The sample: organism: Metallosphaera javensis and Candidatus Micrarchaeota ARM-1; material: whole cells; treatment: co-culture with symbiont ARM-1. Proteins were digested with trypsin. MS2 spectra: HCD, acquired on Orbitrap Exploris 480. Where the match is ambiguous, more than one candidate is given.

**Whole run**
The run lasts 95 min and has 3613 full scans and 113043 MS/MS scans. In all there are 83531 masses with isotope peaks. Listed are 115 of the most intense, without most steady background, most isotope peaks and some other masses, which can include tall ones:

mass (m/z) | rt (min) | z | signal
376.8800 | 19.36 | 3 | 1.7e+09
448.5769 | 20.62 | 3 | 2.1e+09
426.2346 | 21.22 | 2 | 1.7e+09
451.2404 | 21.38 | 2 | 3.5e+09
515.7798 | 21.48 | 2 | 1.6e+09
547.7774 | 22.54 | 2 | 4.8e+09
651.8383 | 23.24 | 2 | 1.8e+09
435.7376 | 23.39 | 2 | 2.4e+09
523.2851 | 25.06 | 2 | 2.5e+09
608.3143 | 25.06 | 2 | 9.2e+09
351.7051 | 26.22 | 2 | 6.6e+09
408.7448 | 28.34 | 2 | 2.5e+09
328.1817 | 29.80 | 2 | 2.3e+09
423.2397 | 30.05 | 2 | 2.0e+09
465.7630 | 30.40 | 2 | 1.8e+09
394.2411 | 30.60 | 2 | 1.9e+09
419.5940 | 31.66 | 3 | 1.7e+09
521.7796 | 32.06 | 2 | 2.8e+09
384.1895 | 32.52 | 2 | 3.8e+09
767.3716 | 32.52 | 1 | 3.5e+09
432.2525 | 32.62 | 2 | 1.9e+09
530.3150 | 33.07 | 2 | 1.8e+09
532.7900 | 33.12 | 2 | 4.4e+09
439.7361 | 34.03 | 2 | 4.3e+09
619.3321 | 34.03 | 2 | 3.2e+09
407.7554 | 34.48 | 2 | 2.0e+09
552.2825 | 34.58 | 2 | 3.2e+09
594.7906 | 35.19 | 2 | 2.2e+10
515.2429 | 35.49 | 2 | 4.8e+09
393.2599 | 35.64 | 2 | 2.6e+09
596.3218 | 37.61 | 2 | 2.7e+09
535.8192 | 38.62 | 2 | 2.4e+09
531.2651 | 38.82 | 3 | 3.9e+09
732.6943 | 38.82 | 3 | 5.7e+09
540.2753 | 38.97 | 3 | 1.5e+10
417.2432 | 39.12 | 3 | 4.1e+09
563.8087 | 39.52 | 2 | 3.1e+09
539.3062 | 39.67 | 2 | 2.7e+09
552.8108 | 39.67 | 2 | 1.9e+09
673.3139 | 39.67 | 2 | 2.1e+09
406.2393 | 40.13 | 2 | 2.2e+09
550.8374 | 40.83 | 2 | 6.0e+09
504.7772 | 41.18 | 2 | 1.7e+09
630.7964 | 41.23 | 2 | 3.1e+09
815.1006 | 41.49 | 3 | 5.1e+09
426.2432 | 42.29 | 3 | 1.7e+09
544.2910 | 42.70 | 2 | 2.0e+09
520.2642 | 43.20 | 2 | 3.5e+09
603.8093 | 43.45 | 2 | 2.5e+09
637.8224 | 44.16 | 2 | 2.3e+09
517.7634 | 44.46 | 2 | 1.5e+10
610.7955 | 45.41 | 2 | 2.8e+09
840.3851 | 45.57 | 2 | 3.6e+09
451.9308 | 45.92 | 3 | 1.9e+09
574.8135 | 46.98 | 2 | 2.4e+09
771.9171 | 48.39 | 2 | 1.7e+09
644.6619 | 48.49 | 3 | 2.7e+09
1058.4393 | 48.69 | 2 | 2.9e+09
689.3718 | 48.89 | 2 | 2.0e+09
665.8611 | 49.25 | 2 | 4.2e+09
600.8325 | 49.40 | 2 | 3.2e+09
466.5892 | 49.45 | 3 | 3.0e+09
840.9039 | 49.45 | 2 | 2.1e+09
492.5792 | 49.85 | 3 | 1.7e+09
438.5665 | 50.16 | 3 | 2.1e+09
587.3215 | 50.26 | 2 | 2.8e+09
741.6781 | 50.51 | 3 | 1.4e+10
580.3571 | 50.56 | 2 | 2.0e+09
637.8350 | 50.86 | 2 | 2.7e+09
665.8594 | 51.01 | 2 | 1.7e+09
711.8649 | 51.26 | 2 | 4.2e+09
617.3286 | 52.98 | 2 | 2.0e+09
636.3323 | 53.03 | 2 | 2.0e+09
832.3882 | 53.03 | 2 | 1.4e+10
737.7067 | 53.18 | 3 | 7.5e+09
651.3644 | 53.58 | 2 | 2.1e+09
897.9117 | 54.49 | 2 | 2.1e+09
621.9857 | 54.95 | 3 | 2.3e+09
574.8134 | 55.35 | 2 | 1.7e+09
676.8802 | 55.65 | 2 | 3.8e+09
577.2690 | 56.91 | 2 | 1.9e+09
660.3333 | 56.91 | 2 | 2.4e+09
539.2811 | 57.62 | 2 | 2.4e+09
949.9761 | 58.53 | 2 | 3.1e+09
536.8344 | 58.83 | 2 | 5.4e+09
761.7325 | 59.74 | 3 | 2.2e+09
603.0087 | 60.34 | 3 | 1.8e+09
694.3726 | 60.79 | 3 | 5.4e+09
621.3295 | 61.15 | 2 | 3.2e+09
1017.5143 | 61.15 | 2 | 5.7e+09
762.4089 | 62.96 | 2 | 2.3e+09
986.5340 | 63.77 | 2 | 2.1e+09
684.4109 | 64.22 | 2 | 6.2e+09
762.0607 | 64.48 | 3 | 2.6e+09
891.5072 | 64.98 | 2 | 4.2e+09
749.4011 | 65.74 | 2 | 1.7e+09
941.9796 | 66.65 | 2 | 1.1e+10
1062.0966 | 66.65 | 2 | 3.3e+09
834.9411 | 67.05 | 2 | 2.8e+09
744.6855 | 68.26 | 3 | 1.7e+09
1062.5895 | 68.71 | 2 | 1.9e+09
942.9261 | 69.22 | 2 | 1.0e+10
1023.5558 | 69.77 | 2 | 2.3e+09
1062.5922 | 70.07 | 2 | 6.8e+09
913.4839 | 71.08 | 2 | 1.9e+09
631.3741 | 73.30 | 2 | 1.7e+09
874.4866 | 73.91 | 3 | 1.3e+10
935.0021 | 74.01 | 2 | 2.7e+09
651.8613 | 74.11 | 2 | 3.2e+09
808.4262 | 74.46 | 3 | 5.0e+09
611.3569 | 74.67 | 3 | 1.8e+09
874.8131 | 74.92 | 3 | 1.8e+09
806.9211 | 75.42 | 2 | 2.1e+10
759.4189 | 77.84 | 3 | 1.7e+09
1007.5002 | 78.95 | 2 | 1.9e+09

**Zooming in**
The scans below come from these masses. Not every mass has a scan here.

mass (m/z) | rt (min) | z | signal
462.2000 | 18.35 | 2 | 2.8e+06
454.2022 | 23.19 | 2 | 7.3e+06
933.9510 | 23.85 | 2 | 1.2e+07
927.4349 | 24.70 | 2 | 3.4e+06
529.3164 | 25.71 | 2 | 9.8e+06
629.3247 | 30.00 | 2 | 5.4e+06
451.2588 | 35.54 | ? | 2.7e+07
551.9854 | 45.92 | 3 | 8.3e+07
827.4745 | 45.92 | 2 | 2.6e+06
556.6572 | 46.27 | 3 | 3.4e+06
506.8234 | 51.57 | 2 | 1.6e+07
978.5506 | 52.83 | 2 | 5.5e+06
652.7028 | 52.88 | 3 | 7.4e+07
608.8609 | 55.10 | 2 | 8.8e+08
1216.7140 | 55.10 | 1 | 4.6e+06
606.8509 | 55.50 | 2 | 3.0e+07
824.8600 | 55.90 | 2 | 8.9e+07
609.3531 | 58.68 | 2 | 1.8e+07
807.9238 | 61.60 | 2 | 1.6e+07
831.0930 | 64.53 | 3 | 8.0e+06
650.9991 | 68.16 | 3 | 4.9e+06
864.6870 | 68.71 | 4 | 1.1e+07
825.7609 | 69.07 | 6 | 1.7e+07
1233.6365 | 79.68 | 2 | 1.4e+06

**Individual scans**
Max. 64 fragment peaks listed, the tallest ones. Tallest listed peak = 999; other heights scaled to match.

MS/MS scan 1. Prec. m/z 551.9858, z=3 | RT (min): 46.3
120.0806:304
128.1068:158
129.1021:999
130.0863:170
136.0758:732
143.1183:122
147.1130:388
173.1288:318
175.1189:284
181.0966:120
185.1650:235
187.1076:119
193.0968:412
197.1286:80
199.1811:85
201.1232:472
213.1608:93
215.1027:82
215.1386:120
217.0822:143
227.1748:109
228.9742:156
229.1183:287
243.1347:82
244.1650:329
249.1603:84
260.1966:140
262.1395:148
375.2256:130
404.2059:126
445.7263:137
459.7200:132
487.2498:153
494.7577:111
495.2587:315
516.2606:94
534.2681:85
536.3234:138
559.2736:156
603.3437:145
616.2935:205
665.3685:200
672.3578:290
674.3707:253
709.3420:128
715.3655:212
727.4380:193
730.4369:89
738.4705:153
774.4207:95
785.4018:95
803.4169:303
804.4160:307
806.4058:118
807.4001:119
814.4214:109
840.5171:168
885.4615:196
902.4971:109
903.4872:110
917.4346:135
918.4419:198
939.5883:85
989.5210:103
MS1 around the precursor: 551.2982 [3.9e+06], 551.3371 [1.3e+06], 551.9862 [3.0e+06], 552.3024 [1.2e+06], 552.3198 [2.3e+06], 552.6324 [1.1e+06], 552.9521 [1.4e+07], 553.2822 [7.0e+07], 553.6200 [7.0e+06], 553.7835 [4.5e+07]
Interpretation: KEIVGSLLVVEGGEPK
Confidence: 0.99
What each peak is:
129.1021: y1-H2O
147.1130: y1
244.1650: y2
715.3655: y7
616.2935: y6
727.4380: b7
130.0863: y1-NH3
840.5171: b8
487.2498: y5
187.1076: y3^2
814.4214: y8
939.5883: b9

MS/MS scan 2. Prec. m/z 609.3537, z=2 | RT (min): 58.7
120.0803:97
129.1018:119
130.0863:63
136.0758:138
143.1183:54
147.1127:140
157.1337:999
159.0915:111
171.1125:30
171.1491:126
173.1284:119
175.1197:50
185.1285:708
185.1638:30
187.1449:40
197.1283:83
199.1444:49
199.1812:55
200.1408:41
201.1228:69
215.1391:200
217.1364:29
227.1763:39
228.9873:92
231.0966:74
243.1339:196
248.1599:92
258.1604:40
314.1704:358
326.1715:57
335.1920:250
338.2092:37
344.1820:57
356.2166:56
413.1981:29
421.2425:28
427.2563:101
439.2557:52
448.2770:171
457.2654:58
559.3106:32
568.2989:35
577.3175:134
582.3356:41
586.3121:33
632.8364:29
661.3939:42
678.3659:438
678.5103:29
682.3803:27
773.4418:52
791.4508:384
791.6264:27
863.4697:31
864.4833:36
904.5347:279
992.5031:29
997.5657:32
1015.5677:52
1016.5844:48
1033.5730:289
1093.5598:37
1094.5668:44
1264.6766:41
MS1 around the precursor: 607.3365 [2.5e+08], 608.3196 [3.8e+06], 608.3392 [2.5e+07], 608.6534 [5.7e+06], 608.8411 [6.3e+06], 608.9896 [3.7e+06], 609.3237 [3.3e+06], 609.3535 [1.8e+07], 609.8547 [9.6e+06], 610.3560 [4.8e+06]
Interpretation: ALELLTQ[Deamidated]ISTK
Confidence: 0.99
What each peak is:
157.1337: a2
185.1285: b2
678.3659: y6
791.4508: y7
314.1704: b3
1033.5730: y9
904.5347: y8
335.1920: y3
215.1391: internal-LT
243.1339: internal-LE
448.2770: y4
147.1127: y1
577.3175: y5
129.1018: y1-H2O
173.1284: internal-IS-CO
427.2563: b4
248.1599: y2
197.1283: internal-LT-H2O
231.0966: internal-TQ[Deamidated]
201.1228: internal-IS
130.0863: y1-NH3
457.2654: internal-ELLT
326.1715: internal-LTQ[Deamidated]-H2O
344.1820: internal-LTQ[Deamidated]
356.2166: internal-LEL
199.1812: internal-LL-CO
1015.5677: y9-H2O
773.4418: y7-H2O
187.1449: internal-LT-CO
227.1763: internal-LL
338.2092: internal-LEL-H2O
559.3106: y5-H2O

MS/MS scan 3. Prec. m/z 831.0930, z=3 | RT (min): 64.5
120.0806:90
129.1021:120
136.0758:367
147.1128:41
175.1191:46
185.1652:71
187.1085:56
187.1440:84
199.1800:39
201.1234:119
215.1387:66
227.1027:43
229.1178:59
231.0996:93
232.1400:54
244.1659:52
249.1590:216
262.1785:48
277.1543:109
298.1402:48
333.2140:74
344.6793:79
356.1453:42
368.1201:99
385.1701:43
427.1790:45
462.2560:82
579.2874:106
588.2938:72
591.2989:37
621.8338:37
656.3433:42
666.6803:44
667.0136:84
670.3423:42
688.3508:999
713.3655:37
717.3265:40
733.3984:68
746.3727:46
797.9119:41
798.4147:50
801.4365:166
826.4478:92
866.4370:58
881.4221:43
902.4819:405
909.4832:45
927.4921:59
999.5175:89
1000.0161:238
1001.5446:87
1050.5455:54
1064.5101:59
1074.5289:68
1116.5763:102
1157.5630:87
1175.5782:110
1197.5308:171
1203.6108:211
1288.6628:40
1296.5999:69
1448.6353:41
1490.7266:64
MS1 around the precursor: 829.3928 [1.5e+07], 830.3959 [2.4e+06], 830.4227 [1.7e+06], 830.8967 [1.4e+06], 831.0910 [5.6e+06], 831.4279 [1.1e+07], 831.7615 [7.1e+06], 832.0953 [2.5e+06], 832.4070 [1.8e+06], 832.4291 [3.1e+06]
Interpretation: no peptide assigned

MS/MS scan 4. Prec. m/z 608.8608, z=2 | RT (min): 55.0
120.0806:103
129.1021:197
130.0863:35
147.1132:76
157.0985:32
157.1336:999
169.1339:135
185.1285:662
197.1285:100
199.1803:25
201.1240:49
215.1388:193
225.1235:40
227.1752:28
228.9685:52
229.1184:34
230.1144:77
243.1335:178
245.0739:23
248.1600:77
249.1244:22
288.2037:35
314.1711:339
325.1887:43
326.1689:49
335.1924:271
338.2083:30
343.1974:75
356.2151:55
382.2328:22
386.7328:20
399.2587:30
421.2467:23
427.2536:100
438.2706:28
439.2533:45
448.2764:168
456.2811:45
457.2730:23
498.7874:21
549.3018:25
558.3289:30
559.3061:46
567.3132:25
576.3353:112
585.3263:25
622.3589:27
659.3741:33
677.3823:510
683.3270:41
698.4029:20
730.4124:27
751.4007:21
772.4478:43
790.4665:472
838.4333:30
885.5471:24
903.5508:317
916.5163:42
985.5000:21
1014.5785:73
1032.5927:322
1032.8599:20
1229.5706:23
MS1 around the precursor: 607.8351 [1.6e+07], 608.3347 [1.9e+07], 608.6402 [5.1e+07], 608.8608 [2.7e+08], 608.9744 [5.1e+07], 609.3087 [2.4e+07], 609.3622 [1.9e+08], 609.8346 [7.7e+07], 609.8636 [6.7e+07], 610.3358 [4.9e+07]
Against scan 2, the neutral mass is about 0.99 Da lighter. The peaks in common include scan 2's b2, b3, b4, y1, y2, y3 and y4. Shifted by that mass: scan 2's y5 to 576.3353, y6 to 677.3823, y7 to 790.4665, y8 to 903.5508, y9 to 1032.5927.
Interpretation: ALELLTQISTK
Confidence: 0.99
What each peak is:
157.1336: a2
185.1285: b2
677.3823: y6
790.4665: y7
314.1711: b3
1032.5927: y9
903.5508: y8
335.1924: y3
129.1021: y1-H2O
215.1388: internal-LT
243.1335: internal-LE
448.2764: y4
576.3353: y5
197.1285: internal-LT-H2O
427.2536: b4
230.1144: internal-TQ
248.1600: y2
147.1132: y1
343.1974: internal-LTQ
1014.5785: y9-H2O
356.2151: internal-LEL
201.1240: internal-IS
559.3061: y5-NH3
456.2811: internal-LLTQ
325.1887: internal-LTQ-H2O
225.1235: internal-LE-H2O
130.0863: y1-NH3
659.3741: y6-H2O
558.3289: y5-H2O
399.2587: a4
338.2083: internal-LEL-H2O
227.1752: internal-LL
199.1803: internal-LL-CO
885.5471: y8-H2O
386.7328: y7-H2O^2

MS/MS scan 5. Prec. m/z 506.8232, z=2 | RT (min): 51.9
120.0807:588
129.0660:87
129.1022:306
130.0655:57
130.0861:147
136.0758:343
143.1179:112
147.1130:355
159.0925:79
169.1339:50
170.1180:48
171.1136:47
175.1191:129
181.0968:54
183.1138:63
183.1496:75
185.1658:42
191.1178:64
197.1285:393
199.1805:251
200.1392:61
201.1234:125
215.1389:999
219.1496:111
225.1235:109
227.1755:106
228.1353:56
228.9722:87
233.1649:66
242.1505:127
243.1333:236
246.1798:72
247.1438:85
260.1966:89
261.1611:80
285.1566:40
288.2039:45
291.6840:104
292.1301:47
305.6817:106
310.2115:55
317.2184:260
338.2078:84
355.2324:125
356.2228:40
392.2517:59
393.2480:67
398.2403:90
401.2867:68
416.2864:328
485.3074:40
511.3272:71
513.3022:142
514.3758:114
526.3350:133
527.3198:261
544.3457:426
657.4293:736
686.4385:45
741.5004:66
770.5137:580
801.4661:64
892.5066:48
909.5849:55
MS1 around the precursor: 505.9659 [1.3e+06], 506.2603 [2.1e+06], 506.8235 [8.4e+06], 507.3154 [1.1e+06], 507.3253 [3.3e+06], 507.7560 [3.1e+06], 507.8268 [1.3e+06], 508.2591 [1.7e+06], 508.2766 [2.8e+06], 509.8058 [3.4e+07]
Interpretation: EIIIQVGLK
Confidence: 0.99
What each peak is:
215.1389: a2
657.4293: y6
770.5137: y7
544.3457: y5
147.1130: y1
416.2864: y4
129.1022: y1-H2O
527.3198: y5-NH3
317.2184: y3
199.1805: internal-II-CO
243.1333: b2
130.0861: y1-NH3
242.1505: internal-IQ
355.2324: internal-IIQ
143.1179: internal-GL-CO
225.1235: b2-H2O
227.1755: internal-II
398.2403: internal-IQVG
260.1966: y2
338.2078: b3-H2O
200.1392: internal-QV-CO
228.1353: internal-QV
171.1136: internal-GL
285.1566: internal-QVG

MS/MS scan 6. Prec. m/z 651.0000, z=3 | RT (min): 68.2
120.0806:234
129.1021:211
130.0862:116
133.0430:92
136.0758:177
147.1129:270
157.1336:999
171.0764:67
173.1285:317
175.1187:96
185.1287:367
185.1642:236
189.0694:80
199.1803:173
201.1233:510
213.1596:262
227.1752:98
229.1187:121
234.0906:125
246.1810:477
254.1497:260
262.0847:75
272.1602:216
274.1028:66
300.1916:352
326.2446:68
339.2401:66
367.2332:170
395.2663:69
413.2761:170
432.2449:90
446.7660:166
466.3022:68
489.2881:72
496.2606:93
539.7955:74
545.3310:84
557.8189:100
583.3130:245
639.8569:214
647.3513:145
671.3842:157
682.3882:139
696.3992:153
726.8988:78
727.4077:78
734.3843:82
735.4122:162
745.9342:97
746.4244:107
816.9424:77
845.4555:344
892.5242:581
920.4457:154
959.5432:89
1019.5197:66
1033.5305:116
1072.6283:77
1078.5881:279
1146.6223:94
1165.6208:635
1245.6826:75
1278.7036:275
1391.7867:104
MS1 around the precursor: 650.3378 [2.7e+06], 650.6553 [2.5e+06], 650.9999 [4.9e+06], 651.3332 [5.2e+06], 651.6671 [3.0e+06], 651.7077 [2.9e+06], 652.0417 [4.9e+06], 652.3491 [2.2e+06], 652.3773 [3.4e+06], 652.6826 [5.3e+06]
Interpretation: C[Carbamidomethyl]TGYQNIVNAILDASRR
Confidence: 0.90
What each peak is:
845.4555: y15^2
136.0758: Imm-Y
735.4122: y13^2
671.3842: y12^2
234.0906: a2
557.8189: y10^2
175.1187: y1
133.0430: a1
726.8988: y13-NH3^2
816.9424: y14^2
262.0847: b2
489.2881: y4

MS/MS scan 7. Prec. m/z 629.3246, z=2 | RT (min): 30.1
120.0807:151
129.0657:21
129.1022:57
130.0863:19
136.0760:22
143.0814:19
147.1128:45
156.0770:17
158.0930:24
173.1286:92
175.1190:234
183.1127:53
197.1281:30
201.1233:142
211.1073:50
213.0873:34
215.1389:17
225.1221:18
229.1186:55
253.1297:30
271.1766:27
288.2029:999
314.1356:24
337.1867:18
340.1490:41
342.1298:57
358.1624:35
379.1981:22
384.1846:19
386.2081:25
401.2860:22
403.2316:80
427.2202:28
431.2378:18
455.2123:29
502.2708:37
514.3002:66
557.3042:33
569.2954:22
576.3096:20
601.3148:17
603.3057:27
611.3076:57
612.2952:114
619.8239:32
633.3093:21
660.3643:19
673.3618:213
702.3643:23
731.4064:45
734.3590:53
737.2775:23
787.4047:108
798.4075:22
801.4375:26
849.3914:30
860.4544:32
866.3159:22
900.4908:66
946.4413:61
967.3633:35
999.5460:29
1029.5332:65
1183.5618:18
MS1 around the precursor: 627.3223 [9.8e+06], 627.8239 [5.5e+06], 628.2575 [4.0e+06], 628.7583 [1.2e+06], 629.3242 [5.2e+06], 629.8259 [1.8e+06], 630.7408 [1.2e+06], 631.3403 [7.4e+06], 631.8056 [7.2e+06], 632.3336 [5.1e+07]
Interpretation: EVELNPNSTVR
Confidence: 0.99
What each peak is:
175.1190: y1
673.3618: y6
201.1233: a2
787.4047: y7
900.4908: y8
1029.5332: y9
229.1186: b2
211.1073: b2-H2O
340.1490: b3-H2O
358.1624: b3
158.0930: y1-NH3
576.3096: y5
337.1867: y6^2

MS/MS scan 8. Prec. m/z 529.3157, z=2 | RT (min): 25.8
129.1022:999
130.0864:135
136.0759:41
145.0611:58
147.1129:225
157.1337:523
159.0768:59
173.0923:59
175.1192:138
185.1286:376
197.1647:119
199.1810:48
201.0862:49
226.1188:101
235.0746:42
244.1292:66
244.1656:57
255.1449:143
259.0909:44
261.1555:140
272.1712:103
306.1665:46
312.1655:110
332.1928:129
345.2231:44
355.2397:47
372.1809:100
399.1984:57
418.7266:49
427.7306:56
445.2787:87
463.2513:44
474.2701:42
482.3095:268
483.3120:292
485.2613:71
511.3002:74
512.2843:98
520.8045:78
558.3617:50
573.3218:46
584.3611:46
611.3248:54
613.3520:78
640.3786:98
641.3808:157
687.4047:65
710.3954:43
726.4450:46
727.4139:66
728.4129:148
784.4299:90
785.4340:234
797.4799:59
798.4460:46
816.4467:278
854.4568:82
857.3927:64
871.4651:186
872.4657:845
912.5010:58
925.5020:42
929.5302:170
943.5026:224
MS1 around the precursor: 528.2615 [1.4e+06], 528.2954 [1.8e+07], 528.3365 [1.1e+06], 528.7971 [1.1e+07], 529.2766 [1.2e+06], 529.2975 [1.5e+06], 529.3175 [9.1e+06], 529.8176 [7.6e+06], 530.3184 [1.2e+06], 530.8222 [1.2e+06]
Interpretation: KEIEILANK
Confidence: 0.95
Other candidates: KIEEILANK - 0.05
What each peak is for the first candidate:
129.1022: y1-H2O
147.1129: y1
929.5302: y8
261.1555: y2
130.0864: y1-NH3
332.1928: y3
445.2787: y4
613.3520: b5
520.8045: prec-NH3^2
244.1292: y2-NH3
687.4047: y6
797.4799: b7
912.5010: y8-NH3
558.3617: y5
726.4450: b6

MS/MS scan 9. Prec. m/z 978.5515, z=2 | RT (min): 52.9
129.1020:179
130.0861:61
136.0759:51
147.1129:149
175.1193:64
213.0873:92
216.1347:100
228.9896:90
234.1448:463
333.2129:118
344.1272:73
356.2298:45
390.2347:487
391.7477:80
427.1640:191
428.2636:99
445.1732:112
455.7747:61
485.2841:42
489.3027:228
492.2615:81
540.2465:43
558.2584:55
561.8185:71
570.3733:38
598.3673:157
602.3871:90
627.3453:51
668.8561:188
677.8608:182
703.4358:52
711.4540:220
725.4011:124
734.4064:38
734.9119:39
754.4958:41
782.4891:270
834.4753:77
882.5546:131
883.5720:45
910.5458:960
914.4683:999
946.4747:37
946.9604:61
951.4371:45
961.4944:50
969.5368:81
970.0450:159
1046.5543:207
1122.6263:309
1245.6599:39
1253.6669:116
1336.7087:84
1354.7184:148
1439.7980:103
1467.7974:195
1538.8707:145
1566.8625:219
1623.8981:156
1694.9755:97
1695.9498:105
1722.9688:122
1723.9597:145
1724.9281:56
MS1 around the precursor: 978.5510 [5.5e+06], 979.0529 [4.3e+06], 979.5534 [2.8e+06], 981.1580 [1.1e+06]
Interpretation: RVASAILAQPDMTLVGVSK
Confidence: 0.99
What each peak is:
910.5458: b9
390.2347: y4
234.1448: y2
1122.6263: b11
782.4891: b8
489.3027: y5
711.4540: b7
1566.8625: b15
1046.5543: y10
1467.7974: b14
668.8561: b13-H2O^2
677.8608: b13^2
129.1020: y1-H2O
970.0450: prec-NH3^2
598.3673: b6
1623.8981: b16
147.1129: y1
1354.7184: b13
1538.8707: a15
1723.9597: b17+i
882.5546: a9
725.4011: b14-H2O^2
1722.9688: b17
333.2129: y3
1253.6669: b12
445.1732: internal-PDMT
1439.7980: a14
216.1347: y2-H2O
213.0873: internal-PD
602.3871: y6
1336.7087: b13-H2O
969.5368: prec-H2O^2
834.4753: y8
344.1272: internal-PDM
561.8185: b11^2
130.0861: y1-NH3
455.7747: b9^2
558.2584: internal-PDMTL
703.4358: y7
485.2841: b5
754.4958: a8
734.9119: b14^2+i
1245.6599: y12
734.4064: b14^2
570.3733: a6

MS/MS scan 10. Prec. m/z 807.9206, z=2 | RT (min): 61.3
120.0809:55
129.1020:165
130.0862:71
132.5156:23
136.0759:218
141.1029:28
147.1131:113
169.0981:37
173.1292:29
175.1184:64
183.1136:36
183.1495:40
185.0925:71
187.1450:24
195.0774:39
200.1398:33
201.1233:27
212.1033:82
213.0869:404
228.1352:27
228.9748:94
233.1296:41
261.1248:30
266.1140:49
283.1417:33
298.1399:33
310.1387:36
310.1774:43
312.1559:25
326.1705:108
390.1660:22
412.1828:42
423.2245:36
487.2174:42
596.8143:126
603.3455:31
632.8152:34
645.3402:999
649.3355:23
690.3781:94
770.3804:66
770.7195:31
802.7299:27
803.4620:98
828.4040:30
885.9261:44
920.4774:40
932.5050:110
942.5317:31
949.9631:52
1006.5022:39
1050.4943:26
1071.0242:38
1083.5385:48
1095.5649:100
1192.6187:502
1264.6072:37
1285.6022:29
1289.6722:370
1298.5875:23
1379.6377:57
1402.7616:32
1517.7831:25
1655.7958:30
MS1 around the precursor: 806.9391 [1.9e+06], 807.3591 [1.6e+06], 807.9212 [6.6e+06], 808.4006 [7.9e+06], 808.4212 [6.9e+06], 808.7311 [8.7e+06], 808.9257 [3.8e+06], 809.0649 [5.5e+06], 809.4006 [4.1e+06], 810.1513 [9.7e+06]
Interpretation: PDLPPYEISSDLIR
Confidence: 0.99
What each peak is:
645.3402: y11^2
1192.6187: y10
213.0869: b2
1289.6722: y11
136.0759: Imm-Y
596.8143: y10^2
932.5050: y8
326.1705: b3
1095.5649: y9
803.4620: y7
690.3781: y6
185.0925: a2
175.1184: y1
487.2174: internal-PPYE
233.1296: internal-PY-CO
195.0774: b2-H2O
423.2245: b4
183.1136: internal-IS-H2O
1402.7616: y12
603.3455: y5
261.1248: internal-PY
173.1292: internal-IS-CO
201.1233: internal-IS
1517.7831: y13
390.1660: internal-PYE

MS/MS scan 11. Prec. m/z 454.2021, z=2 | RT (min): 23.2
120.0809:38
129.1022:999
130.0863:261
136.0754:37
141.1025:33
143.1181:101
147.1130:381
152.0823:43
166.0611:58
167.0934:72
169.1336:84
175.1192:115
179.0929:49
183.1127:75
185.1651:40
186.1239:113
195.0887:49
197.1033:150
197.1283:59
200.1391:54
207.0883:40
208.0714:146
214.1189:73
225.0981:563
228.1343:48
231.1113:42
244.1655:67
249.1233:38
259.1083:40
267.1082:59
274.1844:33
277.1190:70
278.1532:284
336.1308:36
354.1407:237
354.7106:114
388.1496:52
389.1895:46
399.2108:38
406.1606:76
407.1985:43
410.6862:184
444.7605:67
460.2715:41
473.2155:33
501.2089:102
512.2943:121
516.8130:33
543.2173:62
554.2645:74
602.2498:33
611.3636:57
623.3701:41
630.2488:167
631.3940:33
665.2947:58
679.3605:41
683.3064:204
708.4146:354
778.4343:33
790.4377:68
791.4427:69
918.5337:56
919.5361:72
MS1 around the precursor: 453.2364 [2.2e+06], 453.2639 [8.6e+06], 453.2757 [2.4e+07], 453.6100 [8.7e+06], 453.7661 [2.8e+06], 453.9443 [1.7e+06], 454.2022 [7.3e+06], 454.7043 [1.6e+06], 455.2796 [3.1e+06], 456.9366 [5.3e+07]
Interpretation: SHEFEMK
Confidence: 0.99
What each peak is:
129.1022: y1-H2O
225.0981: b2
147.1130: y1
278.1532: y2
130.0863: y1-NH3
354.1407: b3
683.3064: y5
410.6862: y6^2
630.2488: b5
197.1033: a2
501.2089: b4
406.1606: internal-EFE
554.2645: y4
277.1190: internal-EF
543.2173: internal-HEFE
267.1082: internal-HE
665.2947: y5-H2O
388.1496: internal-EFE-H2O
389.1895: y3-H2O
407.1985: y3
207.0883: b2-H2O
259.1083: internal-EF-H2O
120.0809: Imm-F
249.1233: internal-EF-CO
336.1308: b3-H2O
473.2155: a4

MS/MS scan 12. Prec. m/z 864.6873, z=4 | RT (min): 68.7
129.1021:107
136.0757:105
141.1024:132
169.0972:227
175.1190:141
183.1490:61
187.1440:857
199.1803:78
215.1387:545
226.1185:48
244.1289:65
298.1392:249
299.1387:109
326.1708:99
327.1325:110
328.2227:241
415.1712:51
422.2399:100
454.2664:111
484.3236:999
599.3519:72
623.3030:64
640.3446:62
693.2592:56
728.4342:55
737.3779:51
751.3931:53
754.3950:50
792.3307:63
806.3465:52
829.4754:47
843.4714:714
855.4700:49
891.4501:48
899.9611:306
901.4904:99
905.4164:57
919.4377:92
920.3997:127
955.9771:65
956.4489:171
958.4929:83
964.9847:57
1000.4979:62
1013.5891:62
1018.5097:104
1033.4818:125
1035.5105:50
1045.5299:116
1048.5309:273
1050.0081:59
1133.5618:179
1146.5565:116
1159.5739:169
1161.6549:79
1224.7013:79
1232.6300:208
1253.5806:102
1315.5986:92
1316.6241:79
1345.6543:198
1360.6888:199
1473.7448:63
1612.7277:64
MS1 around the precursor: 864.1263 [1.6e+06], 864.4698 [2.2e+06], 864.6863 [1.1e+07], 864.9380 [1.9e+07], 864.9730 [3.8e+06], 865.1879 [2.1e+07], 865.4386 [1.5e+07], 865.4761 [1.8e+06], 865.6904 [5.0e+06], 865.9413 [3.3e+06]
Interpretation: none found

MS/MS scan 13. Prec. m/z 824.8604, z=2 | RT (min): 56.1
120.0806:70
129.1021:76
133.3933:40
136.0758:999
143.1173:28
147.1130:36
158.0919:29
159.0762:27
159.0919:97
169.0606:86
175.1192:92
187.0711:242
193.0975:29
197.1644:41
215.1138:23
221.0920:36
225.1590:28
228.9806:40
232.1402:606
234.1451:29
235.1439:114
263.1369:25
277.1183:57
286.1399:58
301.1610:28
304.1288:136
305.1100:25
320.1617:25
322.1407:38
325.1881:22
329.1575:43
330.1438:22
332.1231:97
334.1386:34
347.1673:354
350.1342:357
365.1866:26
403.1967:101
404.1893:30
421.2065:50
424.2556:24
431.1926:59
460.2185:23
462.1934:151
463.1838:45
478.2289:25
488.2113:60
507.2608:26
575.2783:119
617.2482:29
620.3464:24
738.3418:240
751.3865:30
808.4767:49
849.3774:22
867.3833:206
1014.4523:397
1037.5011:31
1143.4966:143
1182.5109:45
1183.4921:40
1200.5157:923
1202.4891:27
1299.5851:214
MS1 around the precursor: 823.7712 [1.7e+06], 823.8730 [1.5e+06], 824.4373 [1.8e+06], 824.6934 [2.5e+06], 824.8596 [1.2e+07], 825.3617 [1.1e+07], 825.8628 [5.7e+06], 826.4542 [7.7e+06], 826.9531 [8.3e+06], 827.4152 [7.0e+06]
Interpretation: EGYVGEFEYIDDGR
Confidence: 0.99
What each peak is:
136.0758: Imm-Y
1200.5157: y10
232.1402: y2
1014.4523: y8
350.1342: b3
347.1673: y3
187.0711: b2
738.3418: y6
1299.5851: y11
867.3833: y7
462.1934: y4
1143.4966: y9
575.2783: y5
235.1439: internal-YV-CO
332.1231: b3-H2O
175.1192: y1
169.0606: b2-H2O
120.0806: Imm-F
488.2113: b5-H2O
431.1926: b4-H2O
286.1399: internal-VGE
277.1183: internal-EF
463.1838: internal-GEFE
1182.5109: y10-H2O
329.1575: y3-H2O
1183.4921: y10-NH3
322.1407: a3
221.0920: internal-GY
334.1386: internal-GEF
158.0919: y1-NH3
193.0975: internal-GY-CO
159.0762: a2
263.1369: internal-YV
320.1617: internal-GYV
215.1138: y2-NH3
330.1438: y3-NH3
849.3774: y7-H2O
Probably co-isolated: AAWM[Oxidation]MDREPNSDETAMLAAMSK (3+), giving y1 147.1130, y2 234.1451, y3 365.1866, y5 507.2608, y6 620.3464, y7 751.3865

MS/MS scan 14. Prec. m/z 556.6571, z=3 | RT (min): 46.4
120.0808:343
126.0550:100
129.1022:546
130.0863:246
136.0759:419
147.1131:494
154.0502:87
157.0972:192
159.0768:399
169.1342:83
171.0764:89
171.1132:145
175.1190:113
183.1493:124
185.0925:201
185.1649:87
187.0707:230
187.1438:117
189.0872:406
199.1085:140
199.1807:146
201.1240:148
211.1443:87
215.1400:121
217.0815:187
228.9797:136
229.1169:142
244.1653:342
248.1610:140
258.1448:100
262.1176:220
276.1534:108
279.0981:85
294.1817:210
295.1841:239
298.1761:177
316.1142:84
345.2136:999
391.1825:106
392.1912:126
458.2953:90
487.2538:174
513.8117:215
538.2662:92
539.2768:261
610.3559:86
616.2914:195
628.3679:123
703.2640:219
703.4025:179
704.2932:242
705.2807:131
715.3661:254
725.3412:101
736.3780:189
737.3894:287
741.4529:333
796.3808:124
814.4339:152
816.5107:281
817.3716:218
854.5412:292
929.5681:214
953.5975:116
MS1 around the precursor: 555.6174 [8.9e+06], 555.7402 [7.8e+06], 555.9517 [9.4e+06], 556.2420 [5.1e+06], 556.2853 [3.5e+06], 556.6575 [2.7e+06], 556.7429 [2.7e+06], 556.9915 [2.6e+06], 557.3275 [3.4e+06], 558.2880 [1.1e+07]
Interpretation: KE[Methyl]IVGSLLVVEGGEPK
Confidence: 0.35
Other candidates: K[Methyl]EIVGSLLVVEGGEPK - 0.20
What each peak is for the first candidate:
129.1022: y1-H2O
147.1131: y1
244.1653: y2
741.4529: b7
854.5412: b8
715.3661: y7
130.0863: y1-NH3
616.2914: y6
487.2538: y5
814.4339: y8
628.3679: b6
953.5975: b9
258.1448: internal-GSL
610.3559: b6-H2O

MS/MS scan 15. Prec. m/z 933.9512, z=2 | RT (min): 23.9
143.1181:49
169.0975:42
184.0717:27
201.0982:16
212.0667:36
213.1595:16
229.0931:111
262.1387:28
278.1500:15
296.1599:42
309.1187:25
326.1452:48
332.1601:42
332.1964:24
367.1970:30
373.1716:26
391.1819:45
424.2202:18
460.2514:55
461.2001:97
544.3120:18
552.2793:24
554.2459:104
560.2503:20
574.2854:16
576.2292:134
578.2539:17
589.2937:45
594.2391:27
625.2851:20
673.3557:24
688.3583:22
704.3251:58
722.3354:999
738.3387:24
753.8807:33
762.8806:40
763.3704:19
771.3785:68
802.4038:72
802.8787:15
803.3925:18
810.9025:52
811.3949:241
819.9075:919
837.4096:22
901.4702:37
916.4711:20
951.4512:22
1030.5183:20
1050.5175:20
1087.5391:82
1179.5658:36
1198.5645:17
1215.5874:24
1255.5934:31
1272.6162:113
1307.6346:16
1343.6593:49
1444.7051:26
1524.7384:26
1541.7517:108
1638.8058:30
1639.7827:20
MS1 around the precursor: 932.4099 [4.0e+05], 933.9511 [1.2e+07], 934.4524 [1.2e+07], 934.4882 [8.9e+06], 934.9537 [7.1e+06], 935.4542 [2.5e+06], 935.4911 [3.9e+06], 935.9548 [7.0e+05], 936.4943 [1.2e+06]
Interpretation: NNPPTAGQGEVNVEQK[Methyl]GN
Confidence: 0.85
What each peak is:
819.9075: y16^2
811.3949: y16-NH3^2
1272.6162: y12
229.0931: b2
1541.7517: y15
1087.5391: y10
802.4038: y7
771.3785: y15^2
460.2514: y4
810.9025: y16-H2O^2
1343.6593: y13
326.1452: b3
589.2937: y5
296.1599: internal-PPT
901.4702: y8
212.0667: b2-NH3
1255.5934: y12-NH3
367.1970: internal-PPTA
1638.8058: y16
1444.7051: y14
1524.7384: y15-NH3
309.1187: b3-NH3
552.2793: internal-PPTAGQ
332.1964: y3
1215.5874: y11
688.3583: y6
1030.5183: y9
424.2202: internal-PPTAG
578.2539: b6-NH3
1198.5645: y11-NH3
201.0982: a2
278.1500: internal-PPT-H2O

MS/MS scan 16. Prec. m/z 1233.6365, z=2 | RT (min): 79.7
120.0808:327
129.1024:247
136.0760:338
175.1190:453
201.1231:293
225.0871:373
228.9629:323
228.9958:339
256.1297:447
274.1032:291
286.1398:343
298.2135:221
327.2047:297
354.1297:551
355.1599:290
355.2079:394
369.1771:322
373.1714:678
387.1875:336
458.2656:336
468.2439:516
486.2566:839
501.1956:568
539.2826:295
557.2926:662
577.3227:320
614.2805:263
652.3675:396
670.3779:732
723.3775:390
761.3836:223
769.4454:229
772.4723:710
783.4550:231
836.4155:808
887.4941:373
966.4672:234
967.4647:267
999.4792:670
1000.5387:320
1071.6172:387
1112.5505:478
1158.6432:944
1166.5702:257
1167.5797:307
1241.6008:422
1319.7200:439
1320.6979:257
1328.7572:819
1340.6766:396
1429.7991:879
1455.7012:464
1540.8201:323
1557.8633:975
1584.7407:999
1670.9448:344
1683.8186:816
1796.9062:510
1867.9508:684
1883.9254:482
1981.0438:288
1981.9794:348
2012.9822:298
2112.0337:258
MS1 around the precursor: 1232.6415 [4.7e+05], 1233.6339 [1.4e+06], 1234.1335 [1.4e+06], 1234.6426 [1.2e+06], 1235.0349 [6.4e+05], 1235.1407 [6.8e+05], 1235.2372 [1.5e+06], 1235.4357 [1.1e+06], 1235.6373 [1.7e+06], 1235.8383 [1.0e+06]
Interpretation: IGDTVIALVEDVELYGW[Oxidation]TTDIK
Confidence: 0.75
What each peak is:
1584.7407: y13
486.2566: b5
1683.8186: y14
836.4155: y7
670.3779: b7
1867.9508: y16
373.1714: internal-GDTV
999.4792: y8
468.2439: b5-H2O
1796.9062: y15
1112.5505: y9
1455.7012: y12
1241.6008: y10
1340.6766: y11
652.3675: b7-H2O
286.1398: b3
136.0760: Imm-Y
458.2656: y4-H2O
387.1875: b4
369.1771: b4-H2O
577.3227: y5
201.1231: internal-TV
274.1032: internal-GDT
1981.0438: y17
129.1024: y1-H2O
783.4550: b8
761.3836: y6-H2O
298.2135: internal-IAL

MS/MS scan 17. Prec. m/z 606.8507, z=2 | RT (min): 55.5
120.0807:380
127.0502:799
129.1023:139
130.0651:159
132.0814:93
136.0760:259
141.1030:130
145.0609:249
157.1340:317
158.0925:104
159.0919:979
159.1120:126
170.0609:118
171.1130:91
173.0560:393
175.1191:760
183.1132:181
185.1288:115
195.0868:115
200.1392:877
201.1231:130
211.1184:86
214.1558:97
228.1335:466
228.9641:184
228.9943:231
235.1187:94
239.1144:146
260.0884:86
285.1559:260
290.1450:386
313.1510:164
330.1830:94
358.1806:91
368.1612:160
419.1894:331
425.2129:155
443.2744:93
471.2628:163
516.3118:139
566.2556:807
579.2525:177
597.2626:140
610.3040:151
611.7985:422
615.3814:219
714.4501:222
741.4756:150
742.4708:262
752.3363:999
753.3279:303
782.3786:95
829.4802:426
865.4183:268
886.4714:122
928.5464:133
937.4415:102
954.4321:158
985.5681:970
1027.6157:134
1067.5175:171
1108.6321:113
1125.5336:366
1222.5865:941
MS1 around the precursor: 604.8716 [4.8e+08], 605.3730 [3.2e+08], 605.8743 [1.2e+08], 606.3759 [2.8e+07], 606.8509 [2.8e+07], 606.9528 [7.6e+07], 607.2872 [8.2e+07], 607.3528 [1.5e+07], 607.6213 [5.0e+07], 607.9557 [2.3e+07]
Interpretation: NLGVDVVLVER
Confidence: 0.99
What each peak is:
985.5681: y9
200.1392: a2
175.1191: y1
228.1335: b2
829.4802: y7
285.1559: b3
714.4501: y6
615.3814: y5
516.3118: y4
928.5464: y8
158.0925: y1-NH3

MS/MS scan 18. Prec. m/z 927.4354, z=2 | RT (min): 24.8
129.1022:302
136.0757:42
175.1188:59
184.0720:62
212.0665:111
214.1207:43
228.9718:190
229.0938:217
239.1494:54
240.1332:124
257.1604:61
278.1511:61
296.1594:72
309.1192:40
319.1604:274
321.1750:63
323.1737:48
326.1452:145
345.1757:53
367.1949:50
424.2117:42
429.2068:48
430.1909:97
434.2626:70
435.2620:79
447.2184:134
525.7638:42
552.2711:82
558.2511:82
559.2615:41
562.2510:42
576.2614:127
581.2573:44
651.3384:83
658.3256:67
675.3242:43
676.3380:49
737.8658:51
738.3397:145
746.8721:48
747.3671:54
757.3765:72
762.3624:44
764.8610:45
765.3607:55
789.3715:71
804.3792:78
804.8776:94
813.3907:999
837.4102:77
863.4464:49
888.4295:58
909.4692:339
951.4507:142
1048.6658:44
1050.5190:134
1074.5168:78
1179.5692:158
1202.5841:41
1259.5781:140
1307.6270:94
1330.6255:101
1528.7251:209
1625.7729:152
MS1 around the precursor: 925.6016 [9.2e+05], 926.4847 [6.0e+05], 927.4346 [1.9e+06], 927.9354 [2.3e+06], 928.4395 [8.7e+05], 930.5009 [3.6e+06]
Against scan 15, this peptide measures about 13.03 Da lighter. The peaks in common include scan 15's b2 and b3. Moved by the same mass: that scan's y3 to 319.1604, y4 to 447.2184, y5 to 576.2614, y6 to 675.3242, y7 to 789.3715.
Interpretation: NNPPTAGQGEVNVEQKGN[Deamidated]
Confidence: 0.99
What each peak is:
813.3907: y16^2
319.1604: y3
229.0938: b2
1528.7251: y15
1625.7729: y16
326.1452: b3
1259.5781: y12
447.2184: y4
576.2614: y5
212.0665: b2-NH3
1330.6255: y13
430.1909: y4-NH3
804.8776: y16-NH3^2
558.2511: y5-H2O
804.3792: y16-H2O^2
1074.5168: y10
296.1594: internal-PPT
789.3715: y7
278.1511: internal-PPT-H2O
257.1604: internal-QK
888.4295: y8
765.3607: y15^2+i
367.1949: internal-PPTA
429.2068: y4-H2O
764.8610: y15^2
762.3624: b8-H2O
675.3242: y6
1202.5841: y11
309.1192: b3-NH3

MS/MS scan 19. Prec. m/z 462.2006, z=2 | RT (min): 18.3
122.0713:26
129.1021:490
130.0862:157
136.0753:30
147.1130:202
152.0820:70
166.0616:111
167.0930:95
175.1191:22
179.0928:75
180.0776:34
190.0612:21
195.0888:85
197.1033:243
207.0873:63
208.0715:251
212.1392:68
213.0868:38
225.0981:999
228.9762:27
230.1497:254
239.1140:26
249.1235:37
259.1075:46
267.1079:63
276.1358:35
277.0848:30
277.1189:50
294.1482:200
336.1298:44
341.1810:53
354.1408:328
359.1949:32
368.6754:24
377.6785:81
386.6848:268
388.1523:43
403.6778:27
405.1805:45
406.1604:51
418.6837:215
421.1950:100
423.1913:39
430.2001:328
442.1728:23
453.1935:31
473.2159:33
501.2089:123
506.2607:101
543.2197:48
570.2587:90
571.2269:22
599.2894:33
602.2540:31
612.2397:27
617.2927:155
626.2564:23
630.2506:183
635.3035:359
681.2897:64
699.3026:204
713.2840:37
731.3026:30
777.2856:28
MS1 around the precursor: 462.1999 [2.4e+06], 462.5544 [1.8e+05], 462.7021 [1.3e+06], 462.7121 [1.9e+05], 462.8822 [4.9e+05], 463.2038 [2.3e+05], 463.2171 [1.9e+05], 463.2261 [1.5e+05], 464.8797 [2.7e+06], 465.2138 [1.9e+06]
Compared with scan 11, the neutral mass is about 16.00 Da heavier. The peaks in common include scan 11's b2, b3, b4, b5 and y1. Moved by the same mass, divided by the ion's charge: that scan's y2 to 294.1482, y3 to 423.1913, y4 to 570.2587, y5 to 699.3026, y6^2 to 418.6837.
Interpretation: SHEFEM[Oxidation]K
Confidence: 0.99
What each peak is:
225.0981: b2
129.1021: y1-H2O
635.3035: y5-CH4SO
354.1408: b3
430.2001: prec-CH4SO^2
386.6848: y6-CH4SO^2
230.1497: y2-CH4SO
197.1033: a2
418.6837: y6^2
699.3026: y5
147.1130: y1
294.1482: y2
630.2506: b5
130.0862: y1-NH3
501.2089: b4
506.2607: y4-CH4SO
570.2587: y4
681.2897: y5-H2O
267.1079: internal-HE
207.0873: b2-H2O
406.1604: y3-NH3
277.1189: y2-NH3
543.2197: internal-HEFE
405.1805: y3-H2O
336.1298: b3-H2O
423.1913: y3
713.2840: b6-CH4SO
276.1358: y2-H2O
473.2159: a4
359.1949: y3-CH4SO
453.1935: prec-H2O^2
602.2540: a5
277.0848: internal-EM[Oxidation]
777.2856: b6
612.2397: b5-H2O
239.1140: internal-HE-CO

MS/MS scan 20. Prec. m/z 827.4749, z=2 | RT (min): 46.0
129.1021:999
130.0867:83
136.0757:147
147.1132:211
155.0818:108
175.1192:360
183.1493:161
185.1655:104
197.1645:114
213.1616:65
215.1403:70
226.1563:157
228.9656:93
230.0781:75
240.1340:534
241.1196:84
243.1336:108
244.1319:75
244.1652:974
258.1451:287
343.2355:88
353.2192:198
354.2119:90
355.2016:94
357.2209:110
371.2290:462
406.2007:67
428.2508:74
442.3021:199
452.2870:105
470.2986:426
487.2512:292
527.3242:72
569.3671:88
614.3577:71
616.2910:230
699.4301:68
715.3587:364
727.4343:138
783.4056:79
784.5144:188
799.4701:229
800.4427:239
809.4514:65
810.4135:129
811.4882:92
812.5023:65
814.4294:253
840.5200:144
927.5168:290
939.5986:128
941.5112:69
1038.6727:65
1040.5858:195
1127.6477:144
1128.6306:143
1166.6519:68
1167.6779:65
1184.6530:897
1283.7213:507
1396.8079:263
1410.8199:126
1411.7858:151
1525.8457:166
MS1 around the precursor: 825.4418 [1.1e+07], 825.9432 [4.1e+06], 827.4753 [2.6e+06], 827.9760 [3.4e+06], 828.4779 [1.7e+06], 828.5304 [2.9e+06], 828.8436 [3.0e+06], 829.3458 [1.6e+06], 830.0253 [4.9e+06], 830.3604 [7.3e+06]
The same neutral mass as scan 1, at another charge and at about the same time. Recurring here: scan 1's b8, b9, y1, y2, y5, y6, y7 and y8.
Interpretation: KEIVGSLLVVEGGEPK
Confidence: 0.99
What each peak is:
129.1021: y1-H2O
244.1652: y2
1184.6530: y12
240.1340: b2-H2O
1283.7213: y13
371.2290: b3
470.2986: b4
715.3587: y7
487.2512: y5
927.5168: y9
258.1451: b2
1396.8079: y14
814.4294: y8
616.2910: y6
147.1132: y1
442.3021: a4
353.2192: b3-H2O
1040.5858: y10
1525.8457: y15
226.1563: y2-H2O
840.5200: b8
727.4343: b7
939.5986: b9
243.1336: internal-EI
452.2870: b4-H2O
185.1655: internal-IV-CO
355.2016: y3-H2O
343.2355: a3
241.1196: b2-NH3
130.0867: y1-NH3
527.3242: b5
614.3577: b6
215.1403: internal-EI-CO
1166.6519: y12-H2O
213.1616: internal-IV

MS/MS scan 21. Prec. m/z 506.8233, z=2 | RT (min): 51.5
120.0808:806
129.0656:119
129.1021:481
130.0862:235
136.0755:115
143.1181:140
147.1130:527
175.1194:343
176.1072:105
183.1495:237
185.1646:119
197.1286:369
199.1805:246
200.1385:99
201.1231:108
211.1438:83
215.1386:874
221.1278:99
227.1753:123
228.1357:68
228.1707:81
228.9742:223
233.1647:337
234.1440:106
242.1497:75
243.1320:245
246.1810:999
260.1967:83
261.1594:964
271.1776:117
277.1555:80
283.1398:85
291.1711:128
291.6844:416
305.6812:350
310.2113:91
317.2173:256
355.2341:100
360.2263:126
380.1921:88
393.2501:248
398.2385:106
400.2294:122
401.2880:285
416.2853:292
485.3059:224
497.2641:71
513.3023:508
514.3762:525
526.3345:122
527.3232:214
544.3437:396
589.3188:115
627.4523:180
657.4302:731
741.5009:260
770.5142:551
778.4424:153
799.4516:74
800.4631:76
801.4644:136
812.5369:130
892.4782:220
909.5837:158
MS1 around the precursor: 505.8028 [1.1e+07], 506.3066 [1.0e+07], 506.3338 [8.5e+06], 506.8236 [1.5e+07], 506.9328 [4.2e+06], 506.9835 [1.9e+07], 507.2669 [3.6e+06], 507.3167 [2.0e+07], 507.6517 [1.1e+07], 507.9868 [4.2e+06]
The same precursor as scan 5 and at about the same time. The peaks in common include scan 5's b2, y1, y2, y3, y4, y5, y6 and y7.
Interpretation: EIIIQVGLK
Confidence: 0.99
What each peak is:
215.1386: a2
657.4302: y6
770.5142: y7
147.1130: y1
129.1021: y1-H2O
544.3437: y5
416.2853: y4
317.2173: y3
243.1320: b2
130.0862: y1-NH3
527.3232: y5-NH3
398.2385: internal-IQVG
355.2341: internal-IIQ
260.1967: y2

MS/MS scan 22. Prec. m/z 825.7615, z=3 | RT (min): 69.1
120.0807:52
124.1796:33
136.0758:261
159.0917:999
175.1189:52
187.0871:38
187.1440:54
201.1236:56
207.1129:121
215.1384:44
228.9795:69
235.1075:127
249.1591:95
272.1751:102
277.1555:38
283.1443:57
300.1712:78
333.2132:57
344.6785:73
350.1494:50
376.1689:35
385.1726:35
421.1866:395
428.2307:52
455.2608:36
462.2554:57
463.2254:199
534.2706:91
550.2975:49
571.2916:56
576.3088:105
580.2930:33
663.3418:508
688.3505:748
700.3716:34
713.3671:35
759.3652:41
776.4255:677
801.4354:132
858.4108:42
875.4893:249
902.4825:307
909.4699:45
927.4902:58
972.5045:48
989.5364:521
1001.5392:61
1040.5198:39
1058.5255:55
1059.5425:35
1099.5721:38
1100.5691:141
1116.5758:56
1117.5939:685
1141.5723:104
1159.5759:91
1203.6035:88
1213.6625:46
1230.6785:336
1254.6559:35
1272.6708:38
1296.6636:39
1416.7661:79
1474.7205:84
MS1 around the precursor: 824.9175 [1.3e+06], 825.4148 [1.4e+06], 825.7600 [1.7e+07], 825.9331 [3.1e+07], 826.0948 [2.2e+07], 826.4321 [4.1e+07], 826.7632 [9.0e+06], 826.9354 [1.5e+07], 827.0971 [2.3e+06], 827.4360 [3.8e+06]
Interpretation: YIELHGLTMTLSDVTIPEEATK[Methyl]
Confidence: 0.70
Other candidates: YIELHGLTMTLSDVTIPEE[Methyl]ATK - 0.10
What each peak is for the first candidate:
688.3505: y6
902.4825: y8
136.0758: Imm-Y
801.4354: y7
1141.5723: b10-H2O
249.1591: a2
1159.5759: b10
1203.6035: y11
1474.7205: b13
344.6785: y6^2
1001.5392: y9
927.4902: b8
333.2132: y3
462.2554: y4
571.2916: b10-H2O^2
1116.5758: y10
1058.5255: b9
909.4699: b8-H2O
1040.5198: b9-H2O
1272.6708: b11
277.1555: b2
1254.6559: b11-H2O
713.3671: b6
700.3716: y13-H2O^2
580.2930: b10^2

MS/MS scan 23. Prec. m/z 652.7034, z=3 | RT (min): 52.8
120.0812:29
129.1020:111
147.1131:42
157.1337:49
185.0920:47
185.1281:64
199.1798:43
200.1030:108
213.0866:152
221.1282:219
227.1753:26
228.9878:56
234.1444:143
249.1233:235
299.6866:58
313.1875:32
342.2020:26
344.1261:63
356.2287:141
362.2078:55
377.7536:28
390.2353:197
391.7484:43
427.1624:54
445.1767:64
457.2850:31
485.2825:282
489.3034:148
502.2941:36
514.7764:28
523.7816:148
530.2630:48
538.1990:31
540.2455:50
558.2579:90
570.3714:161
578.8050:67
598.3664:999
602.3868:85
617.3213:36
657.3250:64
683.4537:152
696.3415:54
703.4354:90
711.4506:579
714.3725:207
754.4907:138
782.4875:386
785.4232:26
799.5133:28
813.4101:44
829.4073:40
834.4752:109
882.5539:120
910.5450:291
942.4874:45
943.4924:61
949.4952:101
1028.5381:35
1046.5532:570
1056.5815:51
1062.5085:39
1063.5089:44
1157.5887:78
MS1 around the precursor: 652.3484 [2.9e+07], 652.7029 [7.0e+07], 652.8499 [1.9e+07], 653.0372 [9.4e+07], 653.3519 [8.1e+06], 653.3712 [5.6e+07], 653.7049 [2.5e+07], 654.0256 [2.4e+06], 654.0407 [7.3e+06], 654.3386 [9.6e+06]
Same neutral mass as scan 9, at another charge and at about the same time. Recurring here: scan 9's y1, y2, y4, y5, y6, y7, y8 and y10.
Interpretation: RVASAILAQPDMTLVGVSK
Confidence: 0.99
What each peak is:
598.3664: b6
711.4506: b7
1046.5532: y10
782.4875: b8
910.5450: b9
485.2825: b5
390.2353: y4
570.3714: a6
213.0866: internal-PD
683.4537: a7
489.3034: y5
523.7816: y10^2
234.1444: y2
356.2287: b7^2
754.4907: a8
882.5539: a9
129.1020: y1-H2O
834.4752: y8
200.1030: internal-AQ
949.4952: y9
558.2579: internal-PDMTL
703.4354: y7
602.3868: y6
1157.5887: y11-NH3
578.8050: y11-H2O^2
185.1281: internal-AI
445.1767: internal-PDMT
657.3250: internal-PDMTLV
344.1261: internal-PDM
299.6866: b6^2
157.1337: internal-AI-CO
185.0920: internal-PD-CO
199.1798: internal-IL-CO
391.7484: b8^2
147.1131: y1
1028.5381: y10-H2O
313.1875: internal-LAQ
457.2850: a5
514.7764: y10-H2O^2
227.1753: internal-IL

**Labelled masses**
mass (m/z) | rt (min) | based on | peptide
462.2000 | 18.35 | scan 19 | SHEFEM[Oxidation]K
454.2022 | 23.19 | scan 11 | SHEFEMK
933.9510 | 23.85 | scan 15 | NNPPTAGQGEVNVEQK[Methyl]GN
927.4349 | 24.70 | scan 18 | NNPPTAGQGEVNVEQKGN[Deamidated]
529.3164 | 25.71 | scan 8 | KEIEILANK
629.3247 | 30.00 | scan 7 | EVELNPNSTVR
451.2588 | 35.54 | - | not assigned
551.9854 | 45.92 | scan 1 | KEIVGSLLVVEGGEPK
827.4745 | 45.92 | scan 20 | KEIVGSLLVVEGGEPK
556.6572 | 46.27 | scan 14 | KE[Methyl]IVGSLLVVEGGEPK (only a guess)
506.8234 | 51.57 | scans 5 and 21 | EIIIQVGLK
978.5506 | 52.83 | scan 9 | RVASAILAQPDMTLVGVSK
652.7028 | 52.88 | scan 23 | RVASAILAQPDMTLVGVSK
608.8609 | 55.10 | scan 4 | ALELLTQISTK
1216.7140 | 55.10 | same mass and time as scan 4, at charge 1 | ALELLTQISTK
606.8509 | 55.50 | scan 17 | NLGVDVVLVER
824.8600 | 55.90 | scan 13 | EGYVGEFEYIDDGR
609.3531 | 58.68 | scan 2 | ALELLTQ[Deamidated]ISTK
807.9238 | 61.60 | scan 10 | PDLPPYEISSDLIR
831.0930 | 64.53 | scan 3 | not assigned
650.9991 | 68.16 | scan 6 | C[Carbamidomethyl]TGYQNIVNAILDASRR
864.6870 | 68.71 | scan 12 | not assigned
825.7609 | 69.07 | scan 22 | YIELHGLTMTLSDVTIPEEATK[Methyl] (uncertain)
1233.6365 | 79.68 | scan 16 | IGDTVIALVEDVELYGW[Oxidation]TTDIK (uncertain)